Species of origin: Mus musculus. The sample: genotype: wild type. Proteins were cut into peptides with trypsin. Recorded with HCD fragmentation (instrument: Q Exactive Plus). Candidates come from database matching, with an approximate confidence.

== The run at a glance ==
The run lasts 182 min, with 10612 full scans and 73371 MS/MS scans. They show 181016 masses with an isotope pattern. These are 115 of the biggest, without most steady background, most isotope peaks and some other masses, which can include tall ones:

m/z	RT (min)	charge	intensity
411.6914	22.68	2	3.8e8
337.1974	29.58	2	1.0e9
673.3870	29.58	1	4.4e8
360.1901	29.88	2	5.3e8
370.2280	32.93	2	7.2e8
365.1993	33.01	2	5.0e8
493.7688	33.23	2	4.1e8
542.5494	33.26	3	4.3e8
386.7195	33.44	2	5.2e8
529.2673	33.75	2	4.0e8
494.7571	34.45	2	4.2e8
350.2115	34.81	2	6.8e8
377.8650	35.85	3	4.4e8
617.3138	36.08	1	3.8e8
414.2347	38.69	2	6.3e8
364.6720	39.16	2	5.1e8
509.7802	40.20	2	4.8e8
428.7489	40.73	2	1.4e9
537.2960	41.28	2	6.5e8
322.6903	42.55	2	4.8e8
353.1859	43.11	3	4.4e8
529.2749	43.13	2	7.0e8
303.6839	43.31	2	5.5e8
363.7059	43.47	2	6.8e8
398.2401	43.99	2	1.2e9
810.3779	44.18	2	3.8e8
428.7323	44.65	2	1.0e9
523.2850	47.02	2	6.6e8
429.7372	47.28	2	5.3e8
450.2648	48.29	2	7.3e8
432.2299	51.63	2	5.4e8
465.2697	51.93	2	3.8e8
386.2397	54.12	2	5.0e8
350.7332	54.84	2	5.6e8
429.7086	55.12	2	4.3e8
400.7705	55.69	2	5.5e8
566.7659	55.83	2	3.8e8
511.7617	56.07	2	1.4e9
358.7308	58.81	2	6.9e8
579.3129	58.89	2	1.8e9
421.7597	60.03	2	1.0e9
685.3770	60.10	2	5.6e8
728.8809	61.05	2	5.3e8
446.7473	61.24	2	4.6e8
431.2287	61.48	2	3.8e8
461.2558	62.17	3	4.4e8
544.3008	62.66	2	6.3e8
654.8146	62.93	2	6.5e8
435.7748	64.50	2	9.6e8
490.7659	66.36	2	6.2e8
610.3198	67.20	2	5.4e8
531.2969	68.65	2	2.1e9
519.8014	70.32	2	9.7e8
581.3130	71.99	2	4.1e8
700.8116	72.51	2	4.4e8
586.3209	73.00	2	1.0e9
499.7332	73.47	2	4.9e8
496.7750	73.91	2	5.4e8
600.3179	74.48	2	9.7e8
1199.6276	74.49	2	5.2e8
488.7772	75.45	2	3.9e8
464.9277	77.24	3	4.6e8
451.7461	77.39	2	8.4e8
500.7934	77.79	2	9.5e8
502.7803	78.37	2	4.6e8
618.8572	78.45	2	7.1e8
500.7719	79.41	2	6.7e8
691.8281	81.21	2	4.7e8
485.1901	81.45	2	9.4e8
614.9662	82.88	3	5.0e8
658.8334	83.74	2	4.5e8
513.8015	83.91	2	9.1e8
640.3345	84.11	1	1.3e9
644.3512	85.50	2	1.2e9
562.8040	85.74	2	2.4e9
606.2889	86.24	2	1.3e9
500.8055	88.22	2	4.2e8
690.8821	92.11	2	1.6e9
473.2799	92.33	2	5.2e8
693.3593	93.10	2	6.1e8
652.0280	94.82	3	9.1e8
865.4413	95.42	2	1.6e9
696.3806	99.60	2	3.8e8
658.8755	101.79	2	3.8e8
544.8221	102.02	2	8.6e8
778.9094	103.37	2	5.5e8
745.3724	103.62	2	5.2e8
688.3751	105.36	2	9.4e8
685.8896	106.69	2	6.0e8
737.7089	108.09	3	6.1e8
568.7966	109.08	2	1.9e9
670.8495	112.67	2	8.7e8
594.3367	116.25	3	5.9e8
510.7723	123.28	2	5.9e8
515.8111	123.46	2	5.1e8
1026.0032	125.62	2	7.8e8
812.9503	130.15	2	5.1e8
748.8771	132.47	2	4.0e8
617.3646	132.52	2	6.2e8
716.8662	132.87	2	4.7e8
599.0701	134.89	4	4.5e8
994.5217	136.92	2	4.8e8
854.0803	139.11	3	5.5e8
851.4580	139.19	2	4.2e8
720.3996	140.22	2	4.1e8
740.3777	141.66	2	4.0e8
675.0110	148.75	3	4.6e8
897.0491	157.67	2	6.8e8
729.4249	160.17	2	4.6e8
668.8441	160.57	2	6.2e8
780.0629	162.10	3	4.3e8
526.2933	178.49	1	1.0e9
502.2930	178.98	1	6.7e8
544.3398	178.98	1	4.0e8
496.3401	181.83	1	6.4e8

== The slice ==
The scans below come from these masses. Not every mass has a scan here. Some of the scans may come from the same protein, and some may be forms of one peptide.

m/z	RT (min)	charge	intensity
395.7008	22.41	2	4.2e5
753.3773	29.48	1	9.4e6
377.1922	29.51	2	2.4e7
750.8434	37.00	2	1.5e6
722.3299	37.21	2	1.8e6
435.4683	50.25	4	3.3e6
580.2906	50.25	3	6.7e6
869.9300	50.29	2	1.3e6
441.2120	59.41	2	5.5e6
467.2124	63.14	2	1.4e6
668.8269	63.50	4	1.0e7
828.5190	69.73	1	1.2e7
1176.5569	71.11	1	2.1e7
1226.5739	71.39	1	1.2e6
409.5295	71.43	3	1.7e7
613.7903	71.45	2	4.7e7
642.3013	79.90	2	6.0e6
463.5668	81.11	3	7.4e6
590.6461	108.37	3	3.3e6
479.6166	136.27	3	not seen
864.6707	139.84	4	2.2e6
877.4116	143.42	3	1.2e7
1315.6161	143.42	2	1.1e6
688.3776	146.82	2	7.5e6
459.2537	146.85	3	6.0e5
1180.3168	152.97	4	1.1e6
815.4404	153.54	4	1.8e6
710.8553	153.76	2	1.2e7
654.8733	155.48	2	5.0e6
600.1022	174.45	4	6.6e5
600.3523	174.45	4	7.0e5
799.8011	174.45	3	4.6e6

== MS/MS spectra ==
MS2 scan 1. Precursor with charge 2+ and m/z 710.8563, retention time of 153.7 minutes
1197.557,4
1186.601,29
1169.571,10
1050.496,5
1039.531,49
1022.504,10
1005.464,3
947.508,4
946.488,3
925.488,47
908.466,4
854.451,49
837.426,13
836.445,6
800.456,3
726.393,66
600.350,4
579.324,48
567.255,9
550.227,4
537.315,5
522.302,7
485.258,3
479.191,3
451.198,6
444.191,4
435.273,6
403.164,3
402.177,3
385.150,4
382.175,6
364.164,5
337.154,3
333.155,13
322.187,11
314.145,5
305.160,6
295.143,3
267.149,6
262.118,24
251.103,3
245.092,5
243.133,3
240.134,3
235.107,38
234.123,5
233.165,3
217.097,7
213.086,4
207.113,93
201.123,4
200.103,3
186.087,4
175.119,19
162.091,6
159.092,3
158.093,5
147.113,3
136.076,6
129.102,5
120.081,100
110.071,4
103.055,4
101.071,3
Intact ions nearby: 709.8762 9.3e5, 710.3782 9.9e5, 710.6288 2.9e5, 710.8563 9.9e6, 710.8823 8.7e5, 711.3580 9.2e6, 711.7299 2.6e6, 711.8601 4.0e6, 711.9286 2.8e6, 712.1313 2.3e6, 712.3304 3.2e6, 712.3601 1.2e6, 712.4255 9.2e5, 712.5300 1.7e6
Candidates, best first:
- SFFNAQFGSLFR (99%)
Source protein: 5'-nucleotidase domain-containing protein 3 (Nt5dc3, Q3UHB1)
Labelled peaks: [(175.119, "y1"), (322.187, "y2"), (435.273, "y3"), (522.302, "y4"), (579.324, "y5"), (726.393, "y6"), (854.451, "y7"), (925.488, "y8"), (1039.531, "y9"), (1186.601, "y10"), (235.107, "b2"), (382.175, "b3"), (567.255, "b5"), (158.093, "y1-NH3"), (305.160, "y2-NH3"), (836.445, "y7-H2O"), (837.426, "y7-NH3"), (908.466, "y8-NH3"), (1022.504, "y9-NH3"), (1169.571, "y10-NH3"), (217.097, "b2-H2O"), (364.164, "b3-H2O"), (479.191, "b4-NH3"), (550.227, "b5-NH3"), (207.113, "a2"), (186.087, "NA internal"), (200.103, "AQ internal"), (201.123, "SL internal"), (234.123, "FN-CO internal"), (262.118, "FN internal"), (267.149, "FF-CO internal"), (295.143, "FF internal"), (314.145, "NAQ internal"), (333.155, "FNA internal"), (101.071, "Imm-Q"), (120.081, "Imm-F")]

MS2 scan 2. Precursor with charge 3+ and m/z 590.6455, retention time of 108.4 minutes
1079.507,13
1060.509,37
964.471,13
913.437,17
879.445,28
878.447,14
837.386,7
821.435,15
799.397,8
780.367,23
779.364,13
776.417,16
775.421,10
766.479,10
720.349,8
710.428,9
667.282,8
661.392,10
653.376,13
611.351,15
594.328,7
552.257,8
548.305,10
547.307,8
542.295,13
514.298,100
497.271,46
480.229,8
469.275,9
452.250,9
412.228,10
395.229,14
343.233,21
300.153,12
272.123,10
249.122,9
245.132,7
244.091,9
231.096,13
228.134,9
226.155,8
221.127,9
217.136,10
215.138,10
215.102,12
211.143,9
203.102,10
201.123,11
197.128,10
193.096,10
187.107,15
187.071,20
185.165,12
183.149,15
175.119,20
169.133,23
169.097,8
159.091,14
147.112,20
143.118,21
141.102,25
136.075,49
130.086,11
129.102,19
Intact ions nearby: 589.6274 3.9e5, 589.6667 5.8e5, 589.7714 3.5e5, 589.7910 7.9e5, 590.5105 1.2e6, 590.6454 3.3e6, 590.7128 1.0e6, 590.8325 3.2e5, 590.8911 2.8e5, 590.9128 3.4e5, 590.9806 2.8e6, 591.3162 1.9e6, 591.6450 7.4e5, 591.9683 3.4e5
Candidates, best first:
- (+57.02)-KTLNPVFNEQFTFK (45%)
- K(+57.02)TLNPVFNEQFTFK (20%)
- none of these (35%)
The site of the modification is ambiguous.
Source protein: Synaptotagmin-1 (Syt1, P46096), if the peptide is right
Labelled peaks for the first candidate: [(147.112, "y1"), (395.229, "y3"), (542.295, "y4"), (799.397, "y6"), (913.437, "y7"), (1060.509, "y8"), (514.298, "b4"), (611.351, "b5"), (129.102, "y1-H2O"), (130.086, "y1-NH3"), (497.271, "b4-NH3"), (594.328, "b5-NH3")]

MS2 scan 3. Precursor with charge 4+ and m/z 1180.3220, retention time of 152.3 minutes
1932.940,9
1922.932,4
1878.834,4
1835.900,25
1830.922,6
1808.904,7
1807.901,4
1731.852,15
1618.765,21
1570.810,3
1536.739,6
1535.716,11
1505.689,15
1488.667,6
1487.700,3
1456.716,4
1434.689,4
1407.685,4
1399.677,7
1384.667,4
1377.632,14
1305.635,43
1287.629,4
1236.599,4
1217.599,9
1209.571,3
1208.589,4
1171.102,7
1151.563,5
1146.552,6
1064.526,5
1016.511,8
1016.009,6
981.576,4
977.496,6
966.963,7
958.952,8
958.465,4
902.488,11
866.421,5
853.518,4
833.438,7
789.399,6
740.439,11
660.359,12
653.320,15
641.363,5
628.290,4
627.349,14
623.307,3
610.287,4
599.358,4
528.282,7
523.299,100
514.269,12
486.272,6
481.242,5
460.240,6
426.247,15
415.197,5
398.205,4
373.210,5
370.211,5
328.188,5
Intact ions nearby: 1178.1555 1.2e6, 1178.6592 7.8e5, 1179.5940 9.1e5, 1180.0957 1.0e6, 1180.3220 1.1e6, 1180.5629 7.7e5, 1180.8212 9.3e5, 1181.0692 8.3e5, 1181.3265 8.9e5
Candidates, best first: unassigned

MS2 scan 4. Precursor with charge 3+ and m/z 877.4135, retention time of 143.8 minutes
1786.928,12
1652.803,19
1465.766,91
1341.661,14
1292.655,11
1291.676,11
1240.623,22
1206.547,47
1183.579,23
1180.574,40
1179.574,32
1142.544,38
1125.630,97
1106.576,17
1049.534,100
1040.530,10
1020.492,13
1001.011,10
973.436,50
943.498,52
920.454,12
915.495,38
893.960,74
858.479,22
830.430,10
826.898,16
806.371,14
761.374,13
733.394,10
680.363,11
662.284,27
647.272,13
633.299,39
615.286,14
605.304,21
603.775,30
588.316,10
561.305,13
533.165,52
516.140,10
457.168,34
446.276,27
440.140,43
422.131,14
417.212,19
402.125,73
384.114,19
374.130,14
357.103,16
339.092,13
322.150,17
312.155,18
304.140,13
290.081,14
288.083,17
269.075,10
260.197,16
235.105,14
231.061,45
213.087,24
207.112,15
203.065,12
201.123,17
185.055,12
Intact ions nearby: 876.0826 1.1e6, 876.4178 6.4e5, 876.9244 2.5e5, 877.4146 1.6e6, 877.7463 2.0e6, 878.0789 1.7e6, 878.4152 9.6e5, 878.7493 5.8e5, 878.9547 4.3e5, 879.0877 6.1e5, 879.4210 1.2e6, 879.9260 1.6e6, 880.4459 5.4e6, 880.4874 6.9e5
Candidates, best first:
- DDGNMPDVPSHPQDPLGPSLDWLK (99%)
Source protein: NADH dehydrogenase [ubiquinone] 1 alpha subcomplex subunit 3 (Ndufa3, Q9CQ91)
Labelled peaks: [(260.197, "y2"), (446.276, "y3"), (561.305, "y4"), (858.479, "y7"), (915.495, "y8"), (1125.630, "y10"), (1465.766, "y13"), (733.394, "y13 2+"), (1786.928, "y16"), (893.960, "y16 2+"), (943.498, "y17 2+"), (1001.011, "y18 2+"), (1049.534, "y19 2+"), (231.061, "b2"), (288.083, "b3"), (402.125, "b4"), (533.165, "b5"), (1040.530, "y19-H2O 2+"), (384.114, "b4-H2O"), (516.140, "b5-NH3"), (203.065, "a2"), (374.130, "a4"), (201.123, "SL internal"), (213.087, "PD internal"), (304.140, "PSH-H2O internal"), (312.155, "PDV internal"), (322.150, "PSH internal"), (633.299, "PDVPSH internal"), (662.284, "PSHPQD internal")]

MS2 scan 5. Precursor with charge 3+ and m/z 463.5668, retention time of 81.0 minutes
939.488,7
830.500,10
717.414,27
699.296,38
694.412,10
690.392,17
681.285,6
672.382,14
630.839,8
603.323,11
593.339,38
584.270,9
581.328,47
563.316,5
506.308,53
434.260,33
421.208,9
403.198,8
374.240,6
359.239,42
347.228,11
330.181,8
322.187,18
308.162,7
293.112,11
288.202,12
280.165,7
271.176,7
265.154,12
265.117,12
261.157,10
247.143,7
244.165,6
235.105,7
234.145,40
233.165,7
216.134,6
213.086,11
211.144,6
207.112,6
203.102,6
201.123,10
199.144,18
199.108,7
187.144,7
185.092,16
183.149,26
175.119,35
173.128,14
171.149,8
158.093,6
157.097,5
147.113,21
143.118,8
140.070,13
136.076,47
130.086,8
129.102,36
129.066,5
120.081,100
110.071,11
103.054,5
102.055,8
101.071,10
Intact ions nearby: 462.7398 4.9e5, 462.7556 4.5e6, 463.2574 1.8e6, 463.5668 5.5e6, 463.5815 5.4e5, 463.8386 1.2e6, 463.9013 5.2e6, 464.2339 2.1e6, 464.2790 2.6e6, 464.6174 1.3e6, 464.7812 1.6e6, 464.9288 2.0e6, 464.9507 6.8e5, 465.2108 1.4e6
Candidates, best first:
- KYEYDPSFAIR (99%)
Source protein: 5'-nucleotidase domain-containing protein 3 (Nt5dc3, Q3UHB1)
Labelled peaks: [(175.119, "y1"), (288.202, "y2"), (359.239, "y3"), (506.308, "y4"), (593.339, "y5"), (690.392, "y6"), (421.208, "b3"), (584.270, "b4"), (699.296, "b5"), (158.093, "y1-NH3"), (271.176, "y2-NH3"), (672.382, "y6-H2O"), (403.198, "b3-H2O"), (681.285, "b5-H2O"), (157.097, "PS-CO internal"), (185.092, "PS internal"), (213.086, "DP internal"), (265.117, "YE-CO internal"), (293.112, "YE internal"), (102.055, "Imm-E"), (120.081, "Imm-F"), (136.076, "Imm-Y")]

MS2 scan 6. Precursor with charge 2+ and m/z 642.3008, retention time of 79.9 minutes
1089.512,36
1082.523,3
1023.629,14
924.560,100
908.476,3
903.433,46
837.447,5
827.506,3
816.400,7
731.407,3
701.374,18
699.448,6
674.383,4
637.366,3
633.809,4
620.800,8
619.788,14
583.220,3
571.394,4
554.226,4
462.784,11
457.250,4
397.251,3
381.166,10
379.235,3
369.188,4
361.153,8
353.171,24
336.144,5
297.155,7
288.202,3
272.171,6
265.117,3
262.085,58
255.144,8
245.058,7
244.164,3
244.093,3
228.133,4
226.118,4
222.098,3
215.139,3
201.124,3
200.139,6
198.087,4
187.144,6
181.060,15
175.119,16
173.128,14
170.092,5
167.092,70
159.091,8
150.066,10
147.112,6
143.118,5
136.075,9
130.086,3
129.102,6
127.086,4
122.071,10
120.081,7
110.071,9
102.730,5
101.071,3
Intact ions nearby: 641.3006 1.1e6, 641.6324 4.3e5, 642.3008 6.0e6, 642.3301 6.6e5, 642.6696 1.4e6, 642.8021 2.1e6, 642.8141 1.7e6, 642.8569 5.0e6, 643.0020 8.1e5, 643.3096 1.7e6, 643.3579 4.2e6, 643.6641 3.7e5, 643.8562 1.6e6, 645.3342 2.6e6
Candidates, best first:
- H(+57.02)WSDMLANPR (55%)
- (+57.02)-HWSDMLANPR (35%)
The site of the modification is ambiguous.
Source protein: Synaptotagmin-1 (Syt1, P46096) (or a close relative)
Labelled peaks for the first candidate: [(175.119, "y1"), (272.171, "y2"), (457.250, "y4"), (701.374, "y6"), (816.400, "y7"), (903.433, "y8"), (1089.512, "y9"), (381.166, "b2"), (583.220, "b4"), (255.144, "y2-NH3"), (369.188, "y3-NH3"), (167.092, "a1"), (353.171, "a2"), (110.071, "Imm-H"), (159.091, "Imm-W")]

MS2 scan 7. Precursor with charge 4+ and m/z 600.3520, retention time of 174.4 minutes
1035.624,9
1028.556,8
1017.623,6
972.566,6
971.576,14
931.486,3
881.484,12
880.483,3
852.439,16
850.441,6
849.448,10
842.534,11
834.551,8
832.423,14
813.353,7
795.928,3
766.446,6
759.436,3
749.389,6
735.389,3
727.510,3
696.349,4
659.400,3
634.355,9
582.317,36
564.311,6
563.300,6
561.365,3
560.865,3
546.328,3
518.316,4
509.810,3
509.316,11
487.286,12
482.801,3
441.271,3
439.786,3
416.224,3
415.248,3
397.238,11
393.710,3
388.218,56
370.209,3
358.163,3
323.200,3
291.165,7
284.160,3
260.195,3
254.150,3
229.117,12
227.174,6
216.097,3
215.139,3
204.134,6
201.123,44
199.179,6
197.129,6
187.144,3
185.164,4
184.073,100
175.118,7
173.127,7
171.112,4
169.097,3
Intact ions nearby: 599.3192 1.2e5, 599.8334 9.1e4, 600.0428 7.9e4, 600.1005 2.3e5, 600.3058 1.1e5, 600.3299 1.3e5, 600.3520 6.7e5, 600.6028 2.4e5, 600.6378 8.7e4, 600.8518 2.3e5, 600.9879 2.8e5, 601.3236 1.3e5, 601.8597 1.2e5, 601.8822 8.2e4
Candidates, best first:
- APALRILVNSITSLVNTFVPSGK isolated at M+1 (90%)
Source protein: Acid ceramidase (Asah1, Q9WV54)
Labelled peaks: [(204.134, "y2"), (291.165, "y3"), (388.218, "y4"), (487.286, "y5"), (634.355, "y6"), (849.448, "y8"), (169.097, "b2"), (509.316, "b5"), (834.551, "b8"), (1035.624, "b10"), (518.316, "b10 2+"), (370.209, "y4-H2O"), (832.423, "y8-NH3"), (416.224, "y8-H2O 2+"), (931.486, "y9-NH3"), (1017.623, "b10-H2O"), (509.810, "b10-NH3 2+"), (284.160, "VPS internal")]

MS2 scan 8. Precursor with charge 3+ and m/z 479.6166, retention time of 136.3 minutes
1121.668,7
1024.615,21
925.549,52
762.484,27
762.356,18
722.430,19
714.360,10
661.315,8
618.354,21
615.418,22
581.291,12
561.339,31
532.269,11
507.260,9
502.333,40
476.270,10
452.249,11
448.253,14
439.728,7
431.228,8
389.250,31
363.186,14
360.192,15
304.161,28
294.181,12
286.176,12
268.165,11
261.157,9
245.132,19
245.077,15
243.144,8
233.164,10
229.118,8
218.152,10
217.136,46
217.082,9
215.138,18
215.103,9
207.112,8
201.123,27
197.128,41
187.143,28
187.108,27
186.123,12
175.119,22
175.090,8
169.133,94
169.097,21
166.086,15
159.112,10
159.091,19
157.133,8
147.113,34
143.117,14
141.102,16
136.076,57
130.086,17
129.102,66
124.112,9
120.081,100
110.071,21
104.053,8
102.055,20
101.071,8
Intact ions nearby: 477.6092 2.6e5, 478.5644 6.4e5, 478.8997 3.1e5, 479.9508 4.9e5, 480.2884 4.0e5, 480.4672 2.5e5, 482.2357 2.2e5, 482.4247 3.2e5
Candidates, best first:
- IMAPVYFILGGKK (99%)
Source protein: Acid ceramidase (Asah1, Q9WV54)
Labelled peaks: [(147.113, "y1"), (389.250, "y4"), (502.333, "y5"), (615.418, "y6"), (762.484, "y7"), (925.549, "y8"), (1024.615, "y9"), (1121.668, "y10"), (561.339, "y10 2+"), (245.132, "b2"), (129.102, "y1-H2O"), (130.086, "y1-NH3"), (217.136, "a2"), (243.144, "GGK internal"), (268.165, "APV internal"), (360.192, "PVY internal"), (431.228, "APVY internal"), (507.260, "PVYF internal"), (104.053, "Imm-M"), (120.081, "Imm-F"), (136.076, "Imm-Y")]

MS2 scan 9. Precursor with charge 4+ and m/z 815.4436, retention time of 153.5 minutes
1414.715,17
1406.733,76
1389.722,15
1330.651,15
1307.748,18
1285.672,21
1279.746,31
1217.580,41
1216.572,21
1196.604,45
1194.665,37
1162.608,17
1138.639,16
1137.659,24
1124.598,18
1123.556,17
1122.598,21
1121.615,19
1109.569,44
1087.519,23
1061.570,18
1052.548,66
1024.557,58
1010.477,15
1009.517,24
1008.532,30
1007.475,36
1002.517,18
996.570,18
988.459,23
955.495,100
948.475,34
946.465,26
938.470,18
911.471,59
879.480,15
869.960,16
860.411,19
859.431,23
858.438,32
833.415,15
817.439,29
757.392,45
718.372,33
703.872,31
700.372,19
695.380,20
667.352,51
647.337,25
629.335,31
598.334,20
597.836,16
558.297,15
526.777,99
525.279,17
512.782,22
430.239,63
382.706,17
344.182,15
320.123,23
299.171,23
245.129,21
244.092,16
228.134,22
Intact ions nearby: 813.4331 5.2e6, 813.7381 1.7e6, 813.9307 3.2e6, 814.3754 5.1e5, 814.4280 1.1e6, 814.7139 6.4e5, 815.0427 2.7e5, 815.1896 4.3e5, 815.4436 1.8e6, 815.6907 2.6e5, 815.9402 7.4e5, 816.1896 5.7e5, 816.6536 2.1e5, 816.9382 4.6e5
Candidates, best first:
- VRGPDAAPFLLGLSTNELPLSGPPTGAAQPSAR isolated at M+1 (98%)
Source protein: Iron-sulfur cluster assembly factor IBA57, mitochondrial (Iba57, Q8CAK1)
Labelled peaks: [(430.239, "y4"), (558.297, "y5"), (629.335, "y6"), (700.372, "y7"), (757.392, "y8"), (858.438, "y9"), (955.495, "y10"), (1052.548, "y11"), (526.777, "y11 2+"), (1109.569, "y12"), (1196.604, "y13"), (1406.733, "y15"), (703.872, "y15 2+"), (525.279, "b5"), (667.352, "b7"), (382.706, "b8 2+"), (911.471, "b9"), (1024.557, "b10"), (512.782, "b10 2+"), (1194.665, "b12"), (597.836, "b12 2+"), (1307.748, "b13"), (869.960, "b17 2+"), (938.470, "y10-NH3"), (1389.722, "y15-NH3"), (1279.746, "a13"), (244.092, "NE internal"), (245.129, "PF internal"), (598.334, "b12 2+ 13C")]

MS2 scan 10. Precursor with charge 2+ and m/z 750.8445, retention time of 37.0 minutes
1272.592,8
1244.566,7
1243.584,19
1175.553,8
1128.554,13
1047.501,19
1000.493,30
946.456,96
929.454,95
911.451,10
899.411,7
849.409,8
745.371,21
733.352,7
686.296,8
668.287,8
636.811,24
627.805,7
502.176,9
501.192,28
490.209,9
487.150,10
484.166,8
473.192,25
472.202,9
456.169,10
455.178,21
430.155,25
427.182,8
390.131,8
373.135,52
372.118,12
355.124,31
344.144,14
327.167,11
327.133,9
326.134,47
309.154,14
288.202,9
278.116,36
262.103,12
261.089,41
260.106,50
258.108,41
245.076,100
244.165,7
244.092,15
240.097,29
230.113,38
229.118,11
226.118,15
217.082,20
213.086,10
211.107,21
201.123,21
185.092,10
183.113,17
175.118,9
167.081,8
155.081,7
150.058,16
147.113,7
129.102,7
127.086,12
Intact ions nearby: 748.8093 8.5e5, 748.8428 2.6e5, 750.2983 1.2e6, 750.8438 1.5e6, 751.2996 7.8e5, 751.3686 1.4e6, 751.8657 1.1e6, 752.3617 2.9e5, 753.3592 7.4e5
Candidates, best first:
- AE(+57.02)DGAAPSPSSETPK (35%)
- (+57.02)-AEDGAAPSPSSETPK (30%)
- none of these (35%)
The site of the modification is ambiguous.
Source protein: Myristoylated alanine-rich C-kinase substrate (Marcks, P26645), if the peptide is right
Labelled peaks for the first candidate: [(147.113, "y1"), (244.165, "y2"), (745.371, "y7"), (929.454, "y9"), (1000.493, "y10"), (1128.554, "y12"), (1243.584, "y13"), (258.108, "b2"), (373.135, "b3"), (430.155, "b4"), (501.192, "b5"), (129.102, "y1-H2O"), (911.451, "y9-H2O"), (240.097, "b2-H2O"), (355.124, "b3-H2O"), (230.113, "a2"), (244.092, "DGA internal"), (327.167, "AAPS internal")]

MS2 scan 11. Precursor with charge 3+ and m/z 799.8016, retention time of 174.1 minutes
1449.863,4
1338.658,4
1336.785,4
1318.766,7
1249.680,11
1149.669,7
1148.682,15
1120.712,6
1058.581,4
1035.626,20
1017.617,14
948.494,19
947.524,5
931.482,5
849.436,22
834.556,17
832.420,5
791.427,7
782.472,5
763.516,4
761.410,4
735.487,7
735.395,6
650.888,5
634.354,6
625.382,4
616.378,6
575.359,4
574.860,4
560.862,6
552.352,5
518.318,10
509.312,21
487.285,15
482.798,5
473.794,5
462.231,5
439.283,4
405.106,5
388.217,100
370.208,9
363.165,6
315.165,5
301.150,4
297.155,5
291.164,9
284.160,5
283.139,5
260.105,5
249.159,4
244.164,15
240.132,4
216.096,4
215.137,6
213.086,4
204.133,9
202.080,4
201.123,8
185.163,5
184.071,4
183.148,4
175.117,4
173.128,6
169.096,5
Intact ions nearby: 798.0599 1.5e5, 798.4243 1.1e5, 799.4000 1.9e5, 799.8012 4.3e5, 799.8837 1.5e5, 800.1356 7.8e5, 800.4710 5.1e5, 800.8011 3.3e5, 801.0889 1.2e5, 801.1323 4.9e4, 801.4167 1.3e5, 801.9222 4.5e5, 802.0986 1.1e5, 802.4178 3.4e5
Candidates, best first:
- APALRILVNSITSLVNTFVPSGK (99%)
Source protein: Acid ceramidase (Asah1, Q9WV54)
Labelled peaks: [(204.133, "y2"), (291.164, "y3"), (388.217, "y4"), (487.285, "y5"), (634.354, "y6"), (735.395, "y7"), (849.436, "y8"), (948.494, "y9"), (1249.680, "y12"), (169.096, "b2"), (240.132, "b3"), (509.312, "b5"), (735.487, "b7"), (834.556, "b8"), (1035.626, "b10"), (518.318, "b10 2+"), (574.860, "b11 2+"), (625.382, "b12 2+"), (1336.785, "b13"), (1449.863, "b14"), (370.208, "y4-H2O"), (832.420, "y8-NH3"), (931.482, "y9-NH3"), (1017.617, "b10-H2O"), (616.378, "b12-H2O 2+"), (1318.766, "b13-H2O"), (947.524, "b18-NH3 2+"), (173.128, "SI-CO internal"), (184.071, "NS-H2O internal"), (201.123, "SI internal"), (202.080, "NS internal"), (215.137, "IT internal"), (216.096, "NT internal"), (283.139, "VNS-H2O internal"), (284.160, "VPS internal"), (297.155, "NSI-H2O internal"), (301.150, "VNS internal"), (315.165, "NSI internal"), (363.165, "NTF internal"), (462.231, "VNTF internal"), (575.359, "b11 2+ 13C")]

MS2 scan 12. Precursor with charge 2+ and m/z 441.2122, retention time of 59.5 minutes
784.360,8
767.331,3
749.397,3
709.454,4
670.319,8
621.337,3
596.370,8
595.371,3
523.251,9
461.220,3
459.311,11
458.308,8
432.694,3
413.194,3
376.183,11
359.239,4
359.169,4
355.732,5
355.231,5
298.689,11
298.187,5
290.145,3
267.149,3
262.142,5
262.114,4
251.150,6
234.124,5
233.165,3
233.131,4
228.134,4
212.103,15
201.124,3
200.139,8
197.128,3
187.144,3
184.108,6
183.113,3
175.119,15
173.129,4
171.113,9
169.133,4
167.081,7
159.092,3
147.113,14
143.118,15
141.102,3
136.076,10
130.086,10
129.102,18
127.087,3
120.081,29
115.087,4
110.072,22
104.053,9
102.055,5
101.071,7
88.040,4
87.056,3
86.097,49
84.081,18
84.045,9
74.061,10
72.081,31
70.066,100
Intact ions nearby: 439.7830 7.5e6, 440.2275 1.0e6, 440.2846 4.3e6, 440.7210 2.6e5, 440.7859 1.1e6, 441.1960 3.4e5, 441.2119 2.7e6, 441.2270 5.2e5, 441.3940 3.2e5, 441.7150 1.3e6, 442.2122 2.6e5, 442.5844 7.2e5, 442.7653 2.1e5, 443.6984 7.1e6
Candidates, best first:
- PNFFNDK (99%)
Source protein: 5'-nucleotidase domain-containing protein 3 (Nt5dc3, Q3UHB1)
Labelled peaks: [(147.113, "y1"), (262.142, "y2"), (376.183, "y3"), (523.251, "y4"), (670.319, "y5"), (784.360, "y6"), (212.103, "b2"), (359.169, "b3"), (129.102, "y1-H2O"), (130.086, "y1-NH3"), (767.331, "y6-NH3"), (184.108, "a2"), (432.694, "precursor-NH3 2+"), (70.066, "Imm-P"), (84.081, "Imm-K-NH3"), (87.056, "Imm-N"), (88.040, "Imm-D"), (120.081, "Imm-F")]

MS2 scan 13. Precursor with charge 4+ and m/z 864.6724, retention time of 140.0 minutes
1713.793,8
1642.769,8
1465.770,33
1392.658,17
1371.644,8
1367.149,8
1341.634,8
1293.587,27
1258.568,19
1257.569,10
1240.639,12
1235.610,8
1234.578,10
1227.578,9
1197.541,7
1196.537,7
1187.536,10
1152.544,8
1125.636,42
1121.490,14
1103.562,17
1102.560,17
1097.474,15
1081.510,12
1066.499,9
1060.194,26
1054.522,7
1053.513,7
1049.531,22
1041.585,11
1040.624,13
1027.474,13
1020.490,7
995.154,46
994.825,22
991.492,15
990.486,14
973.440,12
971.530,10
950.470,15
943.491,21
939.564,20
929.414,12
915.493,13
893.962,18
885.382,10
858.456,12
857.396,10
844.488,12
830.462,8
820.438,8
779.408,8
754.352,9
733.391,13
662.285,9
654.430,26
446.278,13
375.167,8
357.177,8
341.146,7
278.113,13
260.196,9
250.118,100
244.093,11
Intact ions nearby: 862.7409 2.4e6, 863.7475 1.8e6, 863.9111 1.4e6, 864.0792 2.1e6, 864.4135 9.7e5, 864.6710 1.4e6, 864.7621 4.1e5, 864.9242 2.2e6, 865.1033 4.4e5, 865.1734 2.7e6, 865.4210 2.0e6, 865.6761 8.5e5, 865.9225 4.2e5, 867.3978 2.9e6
Against scan 4, the neutral mass is about 825.44 Da heavier. Recurring here: scan 4's y3, y8, y10, y13, y13 2+, y16 2+, y17 2+ and y19 2+. Shifted by that mass: scan 4's b4 to 1227.578 (b11 here).
Candidates, best first:
- NYPVPVRDDGNMPDVPSHPQDPLGPSLDWLK (90%)
Source protein: NADH dehydrogenase [ubiquinone] 1 alpha subcomplex subunit 3 (Ndufa3, Q9CQ91)
Labelled peaks: [(260.196, "y2"), (446.278, "y3"), (915.493, "y8"), (1125.636, "y10"), (1240.639, "y11"), (1465.770, "y13"), (733.391, "y13 2+"), (893.962, "y16 2+"), (943.491, "y17 2+"), (1049.531, "y19 2+"), (994.825, "y27 3+"), (1060.194, "y29 3+"), (278.113, "b2"), (375.167, "b3"), (1227.578, "b11"), (250.118, "a2"), (244.093, "QD internal"), (341.146, "PQD internal"), (662.285, "PSHPQD internal"), (995.154, "y27 3+ 13C")]

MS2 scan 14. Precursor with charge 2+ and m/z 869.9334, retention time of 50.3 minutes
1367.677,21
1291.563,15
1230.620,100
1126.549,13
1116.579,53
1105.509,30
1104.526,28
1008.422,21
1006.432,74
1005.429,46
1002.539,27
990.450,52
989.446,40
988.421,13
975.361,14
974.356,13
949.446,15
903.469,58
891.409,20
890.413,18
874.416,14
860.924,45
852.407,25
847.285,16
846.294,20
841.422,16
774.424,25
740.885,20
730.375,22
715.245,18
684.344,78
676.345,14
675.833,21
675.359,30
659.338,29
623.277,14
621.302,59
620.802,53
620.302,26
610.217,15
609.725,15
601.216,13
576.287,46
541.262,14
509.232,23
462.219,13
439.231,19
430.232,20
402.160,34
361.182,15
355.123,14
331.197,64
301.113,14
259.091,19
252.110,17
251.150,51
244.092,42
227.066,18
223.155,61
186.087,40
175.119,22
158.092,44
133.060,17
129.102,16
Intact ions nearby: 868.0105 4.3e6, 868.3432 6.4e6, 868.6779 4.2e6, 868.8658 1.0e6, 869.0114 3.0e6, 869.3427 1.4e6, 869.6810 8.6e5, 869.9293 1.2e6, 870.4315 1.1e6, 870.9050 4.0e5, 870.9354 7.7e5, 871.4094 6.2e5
Candidates, best first:
- EEIHNNVEVVHTYR (99%)
Source protein: Protein NDRG1 (Ndrg1, Q62433)
Labelled peaks: [(175.119, "y1"), (439.231, "y3"), (576.287, "y4"), (675.359, "y5"), (774.424, "y6"), (903.469, "y7"), (1002.539, "y8"), (1116.579, "y9"), (1230.620, "y10"), (1367.677, "y11"), (684.344, "y11 2+"), (740.885, "y12 2+"), (259.091, "b2"), (509.232, "b4"), (623.277, "b5"), (158.092, "y1-NH3"), (675.833, "y11-NH3 2+"), (860.924, "precursor-H2O 2+")]

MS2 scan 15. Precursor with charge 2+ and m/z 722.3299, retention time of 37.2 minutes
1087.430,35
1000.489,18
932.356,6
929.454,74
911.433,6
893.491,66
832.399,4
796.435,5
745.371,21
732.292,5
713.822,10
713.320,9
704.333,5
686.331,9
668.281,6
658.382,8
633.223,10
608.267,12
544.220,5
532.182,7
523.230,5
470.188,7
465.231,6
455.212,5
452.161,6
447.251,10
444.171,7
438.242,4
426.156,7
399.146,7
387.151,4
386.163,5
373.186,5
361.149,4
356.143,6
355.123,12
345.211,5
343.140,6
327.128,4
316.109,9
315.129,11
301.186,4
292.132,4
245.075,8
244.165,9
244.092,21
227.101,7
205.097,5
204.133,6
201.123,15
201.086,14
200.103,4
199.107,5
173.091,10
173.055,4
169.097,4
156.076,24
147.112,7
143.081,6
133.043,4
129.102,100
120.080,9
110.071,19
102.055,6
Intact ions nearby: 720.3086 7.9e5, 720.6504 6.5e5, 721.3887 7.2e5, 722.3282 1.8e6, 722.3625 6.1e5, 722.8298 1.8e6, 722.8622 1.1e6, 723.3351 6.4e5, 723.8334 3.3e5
Candidates, best first:
- AEDGAAPSPSSETPK (90%)
Source protein: Myristoylated alanine-rich C-kinase substrate (Marcks, P26645)
Labelled peaks: [(147.112, "y1"), (244.165, "y2"), (345.211, "y3"), (745.371, "y7"), (373.186, "y7 2+"), (832.399, "y8"), (929.454, "y9"), (465.231, "y9 2+"), (1000.489, "y10"), (201.086, "b2"), (316.109, "b3"), (444.171, "b5"), (129.102, "y1-H2O"), (355.123, "b4-H2O"), (426.156, "b5-H2O"), (173.091, "a2"), (713.320, "precursor-H2O 2+"), (713.822, "precursor-NH3 2+"), (200.103, "GAA internal"), (244.092, "DGA internal"), (315.129, "DGAA internal"), (102.055, "Imm-E")]

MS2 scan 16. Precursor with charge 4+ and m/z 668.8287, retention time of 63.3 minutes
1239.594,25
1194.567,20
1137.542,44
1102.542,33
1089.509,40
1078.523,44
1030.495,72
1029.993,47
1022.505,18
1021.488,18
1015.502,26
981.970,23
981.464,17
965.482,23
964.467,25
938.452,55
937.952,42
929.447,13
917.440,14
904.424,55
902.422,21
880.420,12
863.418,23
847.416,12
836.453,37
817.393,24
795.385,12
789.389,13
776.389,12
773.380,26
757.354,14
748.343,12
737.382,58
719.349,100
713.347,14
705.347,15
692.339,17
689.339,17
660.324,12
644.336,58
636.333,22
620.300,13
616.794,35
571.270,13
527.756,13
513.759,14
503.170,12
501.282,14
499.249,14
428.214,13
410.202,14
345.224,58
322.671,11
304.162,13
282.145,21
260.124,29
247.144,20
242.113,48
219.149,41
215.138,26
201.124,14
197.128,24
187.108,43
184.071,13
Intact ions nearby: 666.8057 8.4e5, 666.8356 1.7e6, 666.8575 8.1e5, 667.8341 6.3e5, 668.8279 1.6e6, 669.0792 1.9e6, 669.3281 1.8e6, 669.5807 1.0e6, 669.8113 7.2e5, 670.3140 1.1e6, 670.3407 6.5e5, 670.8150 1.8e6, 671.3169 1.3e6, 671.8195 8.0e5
Candidates, best first:
- SVTSAAPPSPATTHQHSLEEPSN(+0.98)GIR (85%)
- none of these (15%)
Source protein: A-kinase anchor protein 5 (Akap5, D3YVF0)
Labelled peaks: [(345.224, "y3"), (644.336, "y6"), (322.671, "y6 2+"), (773.380, "y7"), (902.422, "y8"), (1015.502, "y9"), (1102.542, "y10"), (1239.594, "y11"), (620.300, "y11 2+"), (937.952, "y17 2+"), (981.464, "y18 2+"), (1029.993, "y19 2+"), (1078.523, "y20 2+"), (719.349, "y20 3+"), (187.108, "b2"), (880.420, "y16-H2O 2+"), (929.447, "y17-NH3 2+"), (1021.488, "y19-NH3 2+"), (428.214, "b5-H2O"), (499.249, "b6-H2O"), (242.113, "TSA-H2O internal"), (260.124, "TSA internal"), (282.145, "PPS internal"), (938.452, "y17 2+ 13C"), (981.970, "y18 2+ 13C"), (1030.495, "y19 2+ 13C")]

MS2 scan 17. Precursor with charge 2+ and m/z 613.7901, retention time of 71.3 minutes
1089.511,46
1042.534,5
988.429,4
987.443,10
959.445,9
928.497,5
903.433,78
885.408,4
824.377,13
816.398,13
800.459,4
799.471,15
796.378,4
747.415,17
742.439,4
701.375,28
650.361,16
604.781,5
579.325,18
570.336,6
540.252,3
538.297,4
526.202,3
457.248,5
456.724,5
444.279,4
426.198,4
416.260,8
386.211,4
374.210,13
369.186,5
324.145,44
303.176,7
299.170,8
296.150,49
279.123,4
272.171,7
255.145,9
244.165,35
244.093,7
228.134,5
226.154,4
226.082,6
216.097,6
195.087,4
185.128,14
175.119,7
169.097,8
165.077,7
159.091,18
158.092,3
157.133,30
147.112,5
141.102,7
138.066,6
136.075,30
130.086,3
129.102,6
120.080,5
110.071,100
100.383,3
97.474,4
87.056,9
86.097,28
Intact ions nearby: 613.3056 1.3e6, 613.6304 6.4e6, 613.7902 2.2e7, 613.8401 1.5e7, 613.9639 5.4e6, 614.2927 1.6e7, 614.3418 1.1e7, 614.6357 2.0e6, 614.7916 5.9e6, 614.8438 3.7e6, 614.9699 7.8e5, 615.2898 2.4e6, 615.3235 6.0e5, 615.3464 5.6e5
Candidates, best first:
- HWSDMLANPR (99%)
Source protein: Synaptotagmin-1 (Syt1, P46096) (or a close relative)
Labelled peaks: [(175.119, "y1"), (272.171, "y2"), (386.211, "y3"), (457.248, "y4"), (570.336, "y5"), (701.375, "y6"), (816.398, "y7"), (903.433, "y8"), (1089.511, "y9"), (324.145, "b2"), (526.202, "b4"), (158.092, "y1-NH3"), (255.145, "y2-NH3"), (369.186, "y3-NH3"), (296.150, "a2"), (604.781, "precursor-H2O 2+"), (86.097, "Imm-L/I"), (87.056, "Imm-N"), (110.071, "Imm-H"), (159.091, "Imm-W")]
Probable co-eluting peptide: ALNEGGLQSIPK (2+, m/z 613.84): y1 147.112, b2 185.128, y2 244.165, b3 299.170, y4 444.279, y7 742.439, y8 799.471

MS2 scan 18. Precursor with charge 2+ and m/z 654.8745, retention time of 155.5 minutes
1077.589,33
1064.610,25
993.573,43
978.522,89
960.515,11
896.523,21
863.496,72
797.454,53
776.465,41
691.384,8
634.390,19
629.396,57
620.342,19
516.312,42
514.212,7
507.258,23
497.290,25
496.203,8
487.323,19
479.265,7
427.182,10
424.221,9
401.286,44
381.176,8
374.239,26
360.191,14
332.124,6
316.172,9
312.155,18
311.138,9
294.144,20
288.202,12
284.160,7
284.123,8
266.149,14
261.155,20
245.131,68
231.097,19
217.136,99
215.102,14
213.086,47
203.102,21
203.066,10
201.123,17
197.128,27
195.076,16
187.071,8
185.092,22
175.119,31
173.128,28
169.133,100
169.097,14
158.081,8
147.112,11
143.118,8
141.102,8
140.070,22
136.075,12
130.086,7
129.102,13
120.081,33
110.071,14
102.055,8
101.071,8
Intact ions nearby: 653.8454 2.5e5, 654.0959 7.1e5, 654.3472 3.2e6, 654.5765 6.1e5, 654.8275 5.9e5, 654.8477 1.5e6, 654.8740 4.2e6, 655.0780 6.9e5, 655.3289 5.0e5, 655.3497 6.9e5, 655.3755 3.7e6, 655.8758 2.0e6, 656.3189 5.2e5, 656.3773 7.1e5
Relative to scan 8, this peptide measures about 128.09 Da lighter. Shared peaks include that scan's b2 and y1. Shifted by that mass: scan 8's y4 to 261.155 (y3 here), y5 to 374.239 (y4 here), y6 to 487.323 (y5 here), y7 to 634.390 (y6 here), y8 to 797.454 (y7 here).
Candidates, best first:
- IMAPVYFILGGK (99%)
Source protein: Acid ceramidase (Asah1, Q9WV54)
Labelled peaks: [(147.112, "y1"), (261.155, "y3"), (374.239, "y4"), (487.323, "y5"), (634.390, "y6"), (797.454, "y7"), (896.523, "y8"), (993.573, "y9"), (497.290, "y9 2+"), (1064.610, "y10"), (245.131, "b2"), (316.172, "b3"), (129.102, "y1-H2O"), (130.086, "y1-NH3"), (217.136, "a2"), (360.191, "PVY internal"), (424.221, "YFI internal"), (507.258, "PVYF internal"), (620.342, "PVYFI internal"), (120.081, "Imm-F"), (136.075, "Imm-Y")]

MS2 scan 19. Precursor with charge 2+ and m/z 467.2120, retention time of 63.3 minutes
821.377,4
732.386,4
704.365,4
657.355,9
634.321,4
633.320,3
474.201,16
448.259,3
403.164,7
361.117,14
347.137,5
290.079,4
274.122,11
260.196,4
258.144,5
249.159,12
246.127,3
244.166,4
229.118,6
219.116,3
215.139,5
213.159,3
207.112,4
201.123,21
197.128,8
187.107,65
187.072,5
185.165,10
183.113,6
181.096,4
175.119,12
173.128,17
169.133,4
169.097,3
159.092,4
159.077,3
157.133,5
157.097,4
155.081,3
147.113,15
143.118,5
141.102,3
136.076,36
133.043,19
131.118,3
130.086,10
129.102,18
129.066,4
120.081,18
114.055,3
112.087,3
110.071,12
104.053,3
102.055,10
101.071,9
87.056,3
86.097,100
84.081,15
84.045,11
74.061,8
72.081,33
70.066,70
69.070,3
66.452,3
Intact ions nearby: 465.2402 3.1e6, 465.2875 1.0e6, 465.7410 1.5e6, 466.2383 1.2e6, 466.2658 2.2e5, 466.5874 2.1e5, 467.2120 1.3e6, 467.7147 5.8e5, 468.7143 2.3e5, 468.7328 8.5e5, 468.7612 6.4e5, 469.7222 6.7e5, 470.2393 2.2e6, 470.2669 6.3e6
Candidates, best first: no peptide assigned

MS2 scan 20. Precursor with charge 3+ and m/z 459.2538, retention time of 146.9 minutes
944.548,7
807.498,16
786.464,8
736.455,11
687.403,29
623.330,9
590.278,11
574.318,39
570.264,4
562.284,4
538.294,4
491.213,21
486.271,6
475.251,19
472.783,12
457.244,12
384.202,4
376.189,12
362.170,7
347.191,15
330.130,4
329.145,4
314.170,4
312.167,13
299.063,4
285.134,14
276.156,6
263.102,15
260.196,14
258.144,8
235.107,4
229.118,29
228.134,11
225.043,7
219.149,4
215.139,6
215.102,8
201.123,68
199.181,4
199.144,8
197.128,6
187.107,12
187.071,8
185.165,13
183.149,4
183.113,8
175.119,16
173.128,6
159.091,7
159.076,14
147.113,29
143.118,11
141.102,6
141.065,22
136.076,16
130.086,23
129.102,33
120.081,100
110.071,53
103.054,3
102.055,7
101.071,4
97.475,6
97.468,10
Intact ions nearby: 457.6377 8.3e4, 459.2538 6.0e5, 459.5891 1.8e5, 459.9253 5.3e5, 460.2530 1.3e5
Candidates, best first:
- DLFDVVIVQAEK (99%)
Source protein: 5'-nucleotidase domain-containing protein 3 (Nt5dc3, Q3UHB1)
Labelled peaks: [(147.113, "y1"), (276.156, "y2"), (347.191, "y3"), (475.251, "y4"), (574.318, "y5"), (687.403, "y6"), (786.464, "y7"), (229.118, "b2"), (376.189, "b3"), (491.213, "b4"), (590.278, "b5"), (129.102, "y1-H2O"), (130.086, "y1-NH3"), (258.144, "y2-H2O"), (457.244, "y4-H2O"), (201.123, "a2"), (562.284, "a5"), (187.107, "DV-CO internal"), (199.144, "VV internal"), (215.102, "DV internal"), (228.134, "VQ internal"), (235.107, "FD-CO internal"), (263.102, "FD internal"), (314.170, "DVV internal"), (329.145, "QAE internal"), (362.170, "FDV internal"), (101.071, "Imm-Q"), (102.055, "Imm-E"), (120.081, "Imm-F")]

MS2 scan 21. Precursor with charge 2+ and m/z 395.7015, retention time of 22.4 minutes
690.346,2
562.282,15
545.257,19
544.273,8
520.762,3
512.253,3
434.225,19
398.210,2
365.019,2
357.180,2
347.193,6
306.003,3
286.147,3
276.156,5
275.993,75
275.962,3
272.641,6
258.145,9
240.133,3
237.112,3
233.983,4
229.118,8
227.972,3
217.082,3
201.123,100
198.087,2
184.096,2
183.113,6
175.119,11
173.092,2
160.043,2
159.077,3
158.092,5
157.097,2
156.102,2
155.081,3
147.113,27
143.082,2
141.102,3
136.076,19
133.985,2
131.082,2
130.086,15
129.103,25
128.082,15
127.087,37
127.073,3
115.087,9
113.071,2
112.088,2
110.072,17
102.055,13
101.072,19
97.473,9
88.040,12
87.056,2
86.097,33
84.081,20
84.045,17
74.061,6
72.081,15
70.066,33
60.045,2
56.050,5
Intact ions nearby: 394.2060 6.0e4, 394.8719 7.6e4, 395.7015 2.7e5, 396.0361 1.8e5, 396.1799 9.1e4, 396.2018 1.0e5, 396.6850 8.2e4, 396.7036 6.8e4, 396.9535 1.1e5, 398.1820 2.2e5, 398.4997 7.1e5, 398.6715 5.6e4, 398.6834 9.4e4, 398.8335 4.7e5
Candidates, best first:
- DLQSAEK (98%)
Source protein: Synaptotagmin-1 (Syt1, P46096)
Labelled peaks: [(147.113, "y1"), (276.156, "y2"), (347.193, "y3"), (434.225, "y4"), (562.282, "y5"), (229.118, "b2"), (357.180, "b3"), (129.103, "y1-H2O"), (130.086, "y1-NH3"), (258.145, "y2-H2O"), (544.273, "y5-H2O"), (545.257, "y5-NH3"), (272.641, "y5-H2O 2+"), (88.040, "a1"), (201.123, "a2"), (60.045, "Imm-S"), (84.045, "Imm-E-H2O"), (84.081, "Imm-K-NH3"), (86.097, "Imm-L/I"), (101.072, "Imm-Q"), (102.055, "Imm-E")]

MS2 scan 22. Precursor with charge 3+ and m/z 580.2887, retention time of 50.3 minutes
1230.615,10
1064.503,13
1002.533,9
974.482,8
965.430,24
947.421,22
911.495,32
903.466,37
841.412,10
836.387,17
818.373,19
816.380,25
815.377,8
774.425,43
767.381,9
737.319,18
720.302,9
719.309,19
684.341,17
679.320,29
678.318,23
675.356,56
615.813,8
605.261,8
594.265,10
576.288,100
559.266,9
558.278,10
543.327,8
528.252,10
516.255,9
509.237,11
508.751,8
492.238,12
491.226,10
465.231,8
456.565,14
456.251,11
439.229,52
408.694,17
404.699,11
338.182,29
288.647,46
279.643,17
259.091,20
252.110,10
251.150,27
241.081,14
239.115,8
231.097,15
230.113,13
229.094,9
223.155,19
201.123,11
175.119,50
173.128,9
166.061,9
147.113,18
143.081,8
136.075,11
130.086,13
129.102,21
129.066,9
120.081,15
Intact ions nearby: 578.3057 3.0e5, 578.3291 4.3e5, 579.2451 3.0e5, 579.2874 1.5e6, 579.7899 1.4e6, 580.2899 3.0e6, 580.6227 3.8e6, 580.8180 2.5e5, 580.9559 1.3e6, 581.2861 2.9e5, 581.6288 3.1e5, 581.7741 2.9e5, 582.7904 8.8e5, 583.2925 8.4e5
Same neutral mass as scan 14, in a different charge state and at about the same time. Shared peaks include that scan's y3, y4, y5, y6, y7, y8, y10 and y11 2+.
Candidates, best first:
- EEIHNNVEVVHTYR (99%)
Source protein: Protein NDRG1 (Ndrg1, Q62433)
Labelled peaks: [(175.119, "y1"), (338.182, "y2"), (439.229, "y3"), (576.288, "y4"), (288.647, "y4 2+"), (675.356, "y5"), (774.425, "y6"), (903.466, "y7"), (1002.533, "y8"), (1230.615, "y10"), (615.813, "y10 2+"), (684.341, "y11 2+"), (456.565, "y11 3+"), (259.091, "b2"), (509.237, "b4"), (737.319, "b6"), (836.387, "b7"), (965.430, "b8"), (1064.503, "b9"), (558.278, "y4-H2O"), (559.266, "y4-NH3"), (279.643, "y4-H2O 2+"), (241.081, "b2-H2O"), (491.226, "b4-H2O"), (605.261, "b5-H2O"), (719.309, "b6-H2O"), (818.373, "b7-H2O"), (947.421, "b8-H2O"), (231.097, "a2"), (223.155, "IH-CO internal"), (229.094, "NN internal"), (239.115, "HT internal"), (251.150, "IH internal"), (252.110, "HN internal"), (136.075, "Imm-Y")]
Probable co-eluting peptide: AASLHWTSER (2+, m/z 579.29): b2 143.081, b3 230.113, y4 492.238, y5 678.318, b7 767.381, y6 815.377

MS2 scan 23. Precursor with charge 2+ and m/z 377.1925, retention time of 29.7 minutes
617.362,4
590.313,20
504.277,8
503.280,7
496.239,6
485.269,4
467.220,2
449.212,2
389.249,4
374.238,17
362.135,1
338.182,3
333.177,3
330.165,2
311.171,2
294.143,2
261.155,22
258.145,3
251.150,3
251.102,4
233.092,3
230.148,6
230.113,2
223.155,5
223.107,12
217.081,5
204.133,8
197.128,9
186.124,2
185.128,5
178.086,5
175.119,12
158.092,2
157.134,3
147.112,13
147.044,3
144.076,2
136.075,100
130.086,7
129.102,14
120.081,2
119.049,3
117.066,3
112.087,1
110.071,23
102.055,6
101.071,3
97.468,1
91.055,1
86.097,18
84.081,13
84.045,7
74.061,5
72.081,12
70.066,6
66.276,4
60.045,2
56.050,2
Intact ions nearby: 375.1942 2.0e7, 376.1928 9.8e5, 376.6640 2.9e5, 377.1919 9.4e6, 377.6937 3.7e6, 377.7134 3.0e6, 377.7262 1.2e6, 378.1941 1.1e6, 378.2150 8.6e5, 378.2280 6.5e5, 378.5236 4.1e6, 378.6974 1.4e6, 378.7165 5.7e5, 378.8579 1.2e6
Candidates, best first:
- YSELGGK (99%)
Source protein: Synaptotagmin-1 (Syt1, P46096)
Labelled peaks: [(147.112, "y1"), (204.133, "y2"), (261.155, "y3"), (374.238, "y4"), (503.280, "y5"), (590.313, "y6"), (251.102, "b2"), (129.102, "y1-H2O"), (130.086, "y1-NH3"), (186.124, "y2-H2O"), (485.269, "y5-H2O"), (233.092, "b2-H2O"), (362.135, "b3-H2O"), (223.107, "a2"), (217.081, "SE internal"), (330.165, "SEL internal"), (60.045, "Imm-S"), (84.045, "Imm-E-H2O"), (84.081, "Imm-K-NH3"), (86.097, "Imm-L/I"), (102.055, "Imm-E"), (136.075, "Imm-Y")]

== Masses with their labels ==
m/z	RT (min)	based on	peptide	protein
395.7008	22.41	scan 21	DLQSAEK	Syt1
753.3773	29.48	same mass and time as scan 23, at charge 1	YSELGGK	Syt1
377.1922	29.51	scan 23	YSELGGK	Syt1
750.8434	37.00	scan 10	AE(+57.02)DGAAPSPSSETPK (only a guess)	Marcks, if the peptide is right
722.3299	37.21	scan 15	AEDGAAPSPSSETPK	Marcks
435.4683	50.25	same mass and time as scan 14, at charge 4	EEIHNNVEVVHTYR	Ndrg1
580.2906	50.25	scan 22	EEIHNNVEVVHTYR	Ndrg1
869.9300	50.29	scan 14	EEIHNNVEVVHTYR	Ndrg1
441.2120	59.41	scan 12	PNFFNDK	Nt5dc3
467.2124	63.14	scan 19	unknown	-
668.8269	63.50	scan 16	SVTSAAPPSPATTHQHSLEEPSN(+0.98)GIR	Akap5
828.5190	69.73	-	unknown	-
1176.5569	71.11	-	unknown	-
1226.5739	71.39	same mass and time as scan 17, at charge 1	HWSDMLANPR	Syt1 (or a close relative)
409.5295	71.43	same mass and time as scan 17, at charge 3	HWSDMLANPR	Syt1 (or a close relative)
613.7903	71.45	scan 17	HWSDMLANPR	Syt1 (or a close relative)
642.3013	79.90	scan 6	H(+57.02)WSDMLANPR (site uncertain)	Syt1 (or a close relative)
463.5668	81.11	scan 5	KYEYDPSFAIR	Nt5dc3
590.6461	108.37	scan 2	(+57.02)-KTLNPVFNEQFTFK (only a guess)	Syt1, if the peptide is right
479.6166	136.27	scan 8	IMAPVYFILGGKK	Asah1
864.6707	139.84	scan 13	NYPVPVRDDGNMPDVPSHPQDPLGPSLDWLK	Ndufa3
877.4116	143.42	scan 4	DDGNMPDVPSHPQDPLGPSLDWLK	Ndufa3
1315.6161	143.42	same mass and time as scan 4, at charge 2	DDGNMPDVPSHPQDPLGPSLDWLK	Ndufa3
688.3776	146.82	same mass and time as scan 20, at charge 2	DLFDVVIVQAEK	Nt5dc3
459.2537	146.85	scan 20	DLFDVVIVQAEK	Nt5dc3
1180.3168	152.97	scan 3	unknown	-
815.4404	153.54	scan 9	VRGPDAAPFLLGLSTNELPLSGPPTGAAQPSAR isolated at M+1	Iba57
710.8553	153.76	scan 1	SFFNAQFGSLFR	Nt5dc3
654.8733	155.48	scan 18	IMAPVYFILGGK	Asah1
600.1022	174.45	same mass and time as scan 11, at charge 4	APALRILVNSITSLVNTFVPSGK	Asah1
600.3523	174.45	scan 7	APALRILVNSITSLVNTFVPSGK isolated at M+1	Asah1
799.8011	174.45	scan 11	APALRILVNSITSLVNTFVPSGK	Asah1

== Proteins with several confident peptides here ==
- Scans 1, 5, 12 and 20: 4 peptides of 5'-nucleotidase domain-containing protein 3 (Nt5dc3, Q3UHB1). These scans cover residues 136-146, 318-336 and 468-479 of its 546 residues.
- Scans 4 and 13: 2 peptides of NADH dehydrogenase [ubiquinone] 1 alpha subcomplex subunit 3 (Ndufa3, Q9CQ91). These scans cover residues 52-82 of its 84 residues.
- Scans 6, 17, 21 and 23: 3 peptides of Synaptotagmin-1 (Syt1, P46096). These scans cover residues 216-222, 261-267 and 389-398 of its 421 residues. 1 of the peptides could also come from a close relative. Scan 2 may belong here too.
- Scans 7, 8, 11 and 18: 3 peptides of Acid ceramidase (Asah1, Q9WV54). These scans cover residues 69-91 and 274-286 of its 394 residues.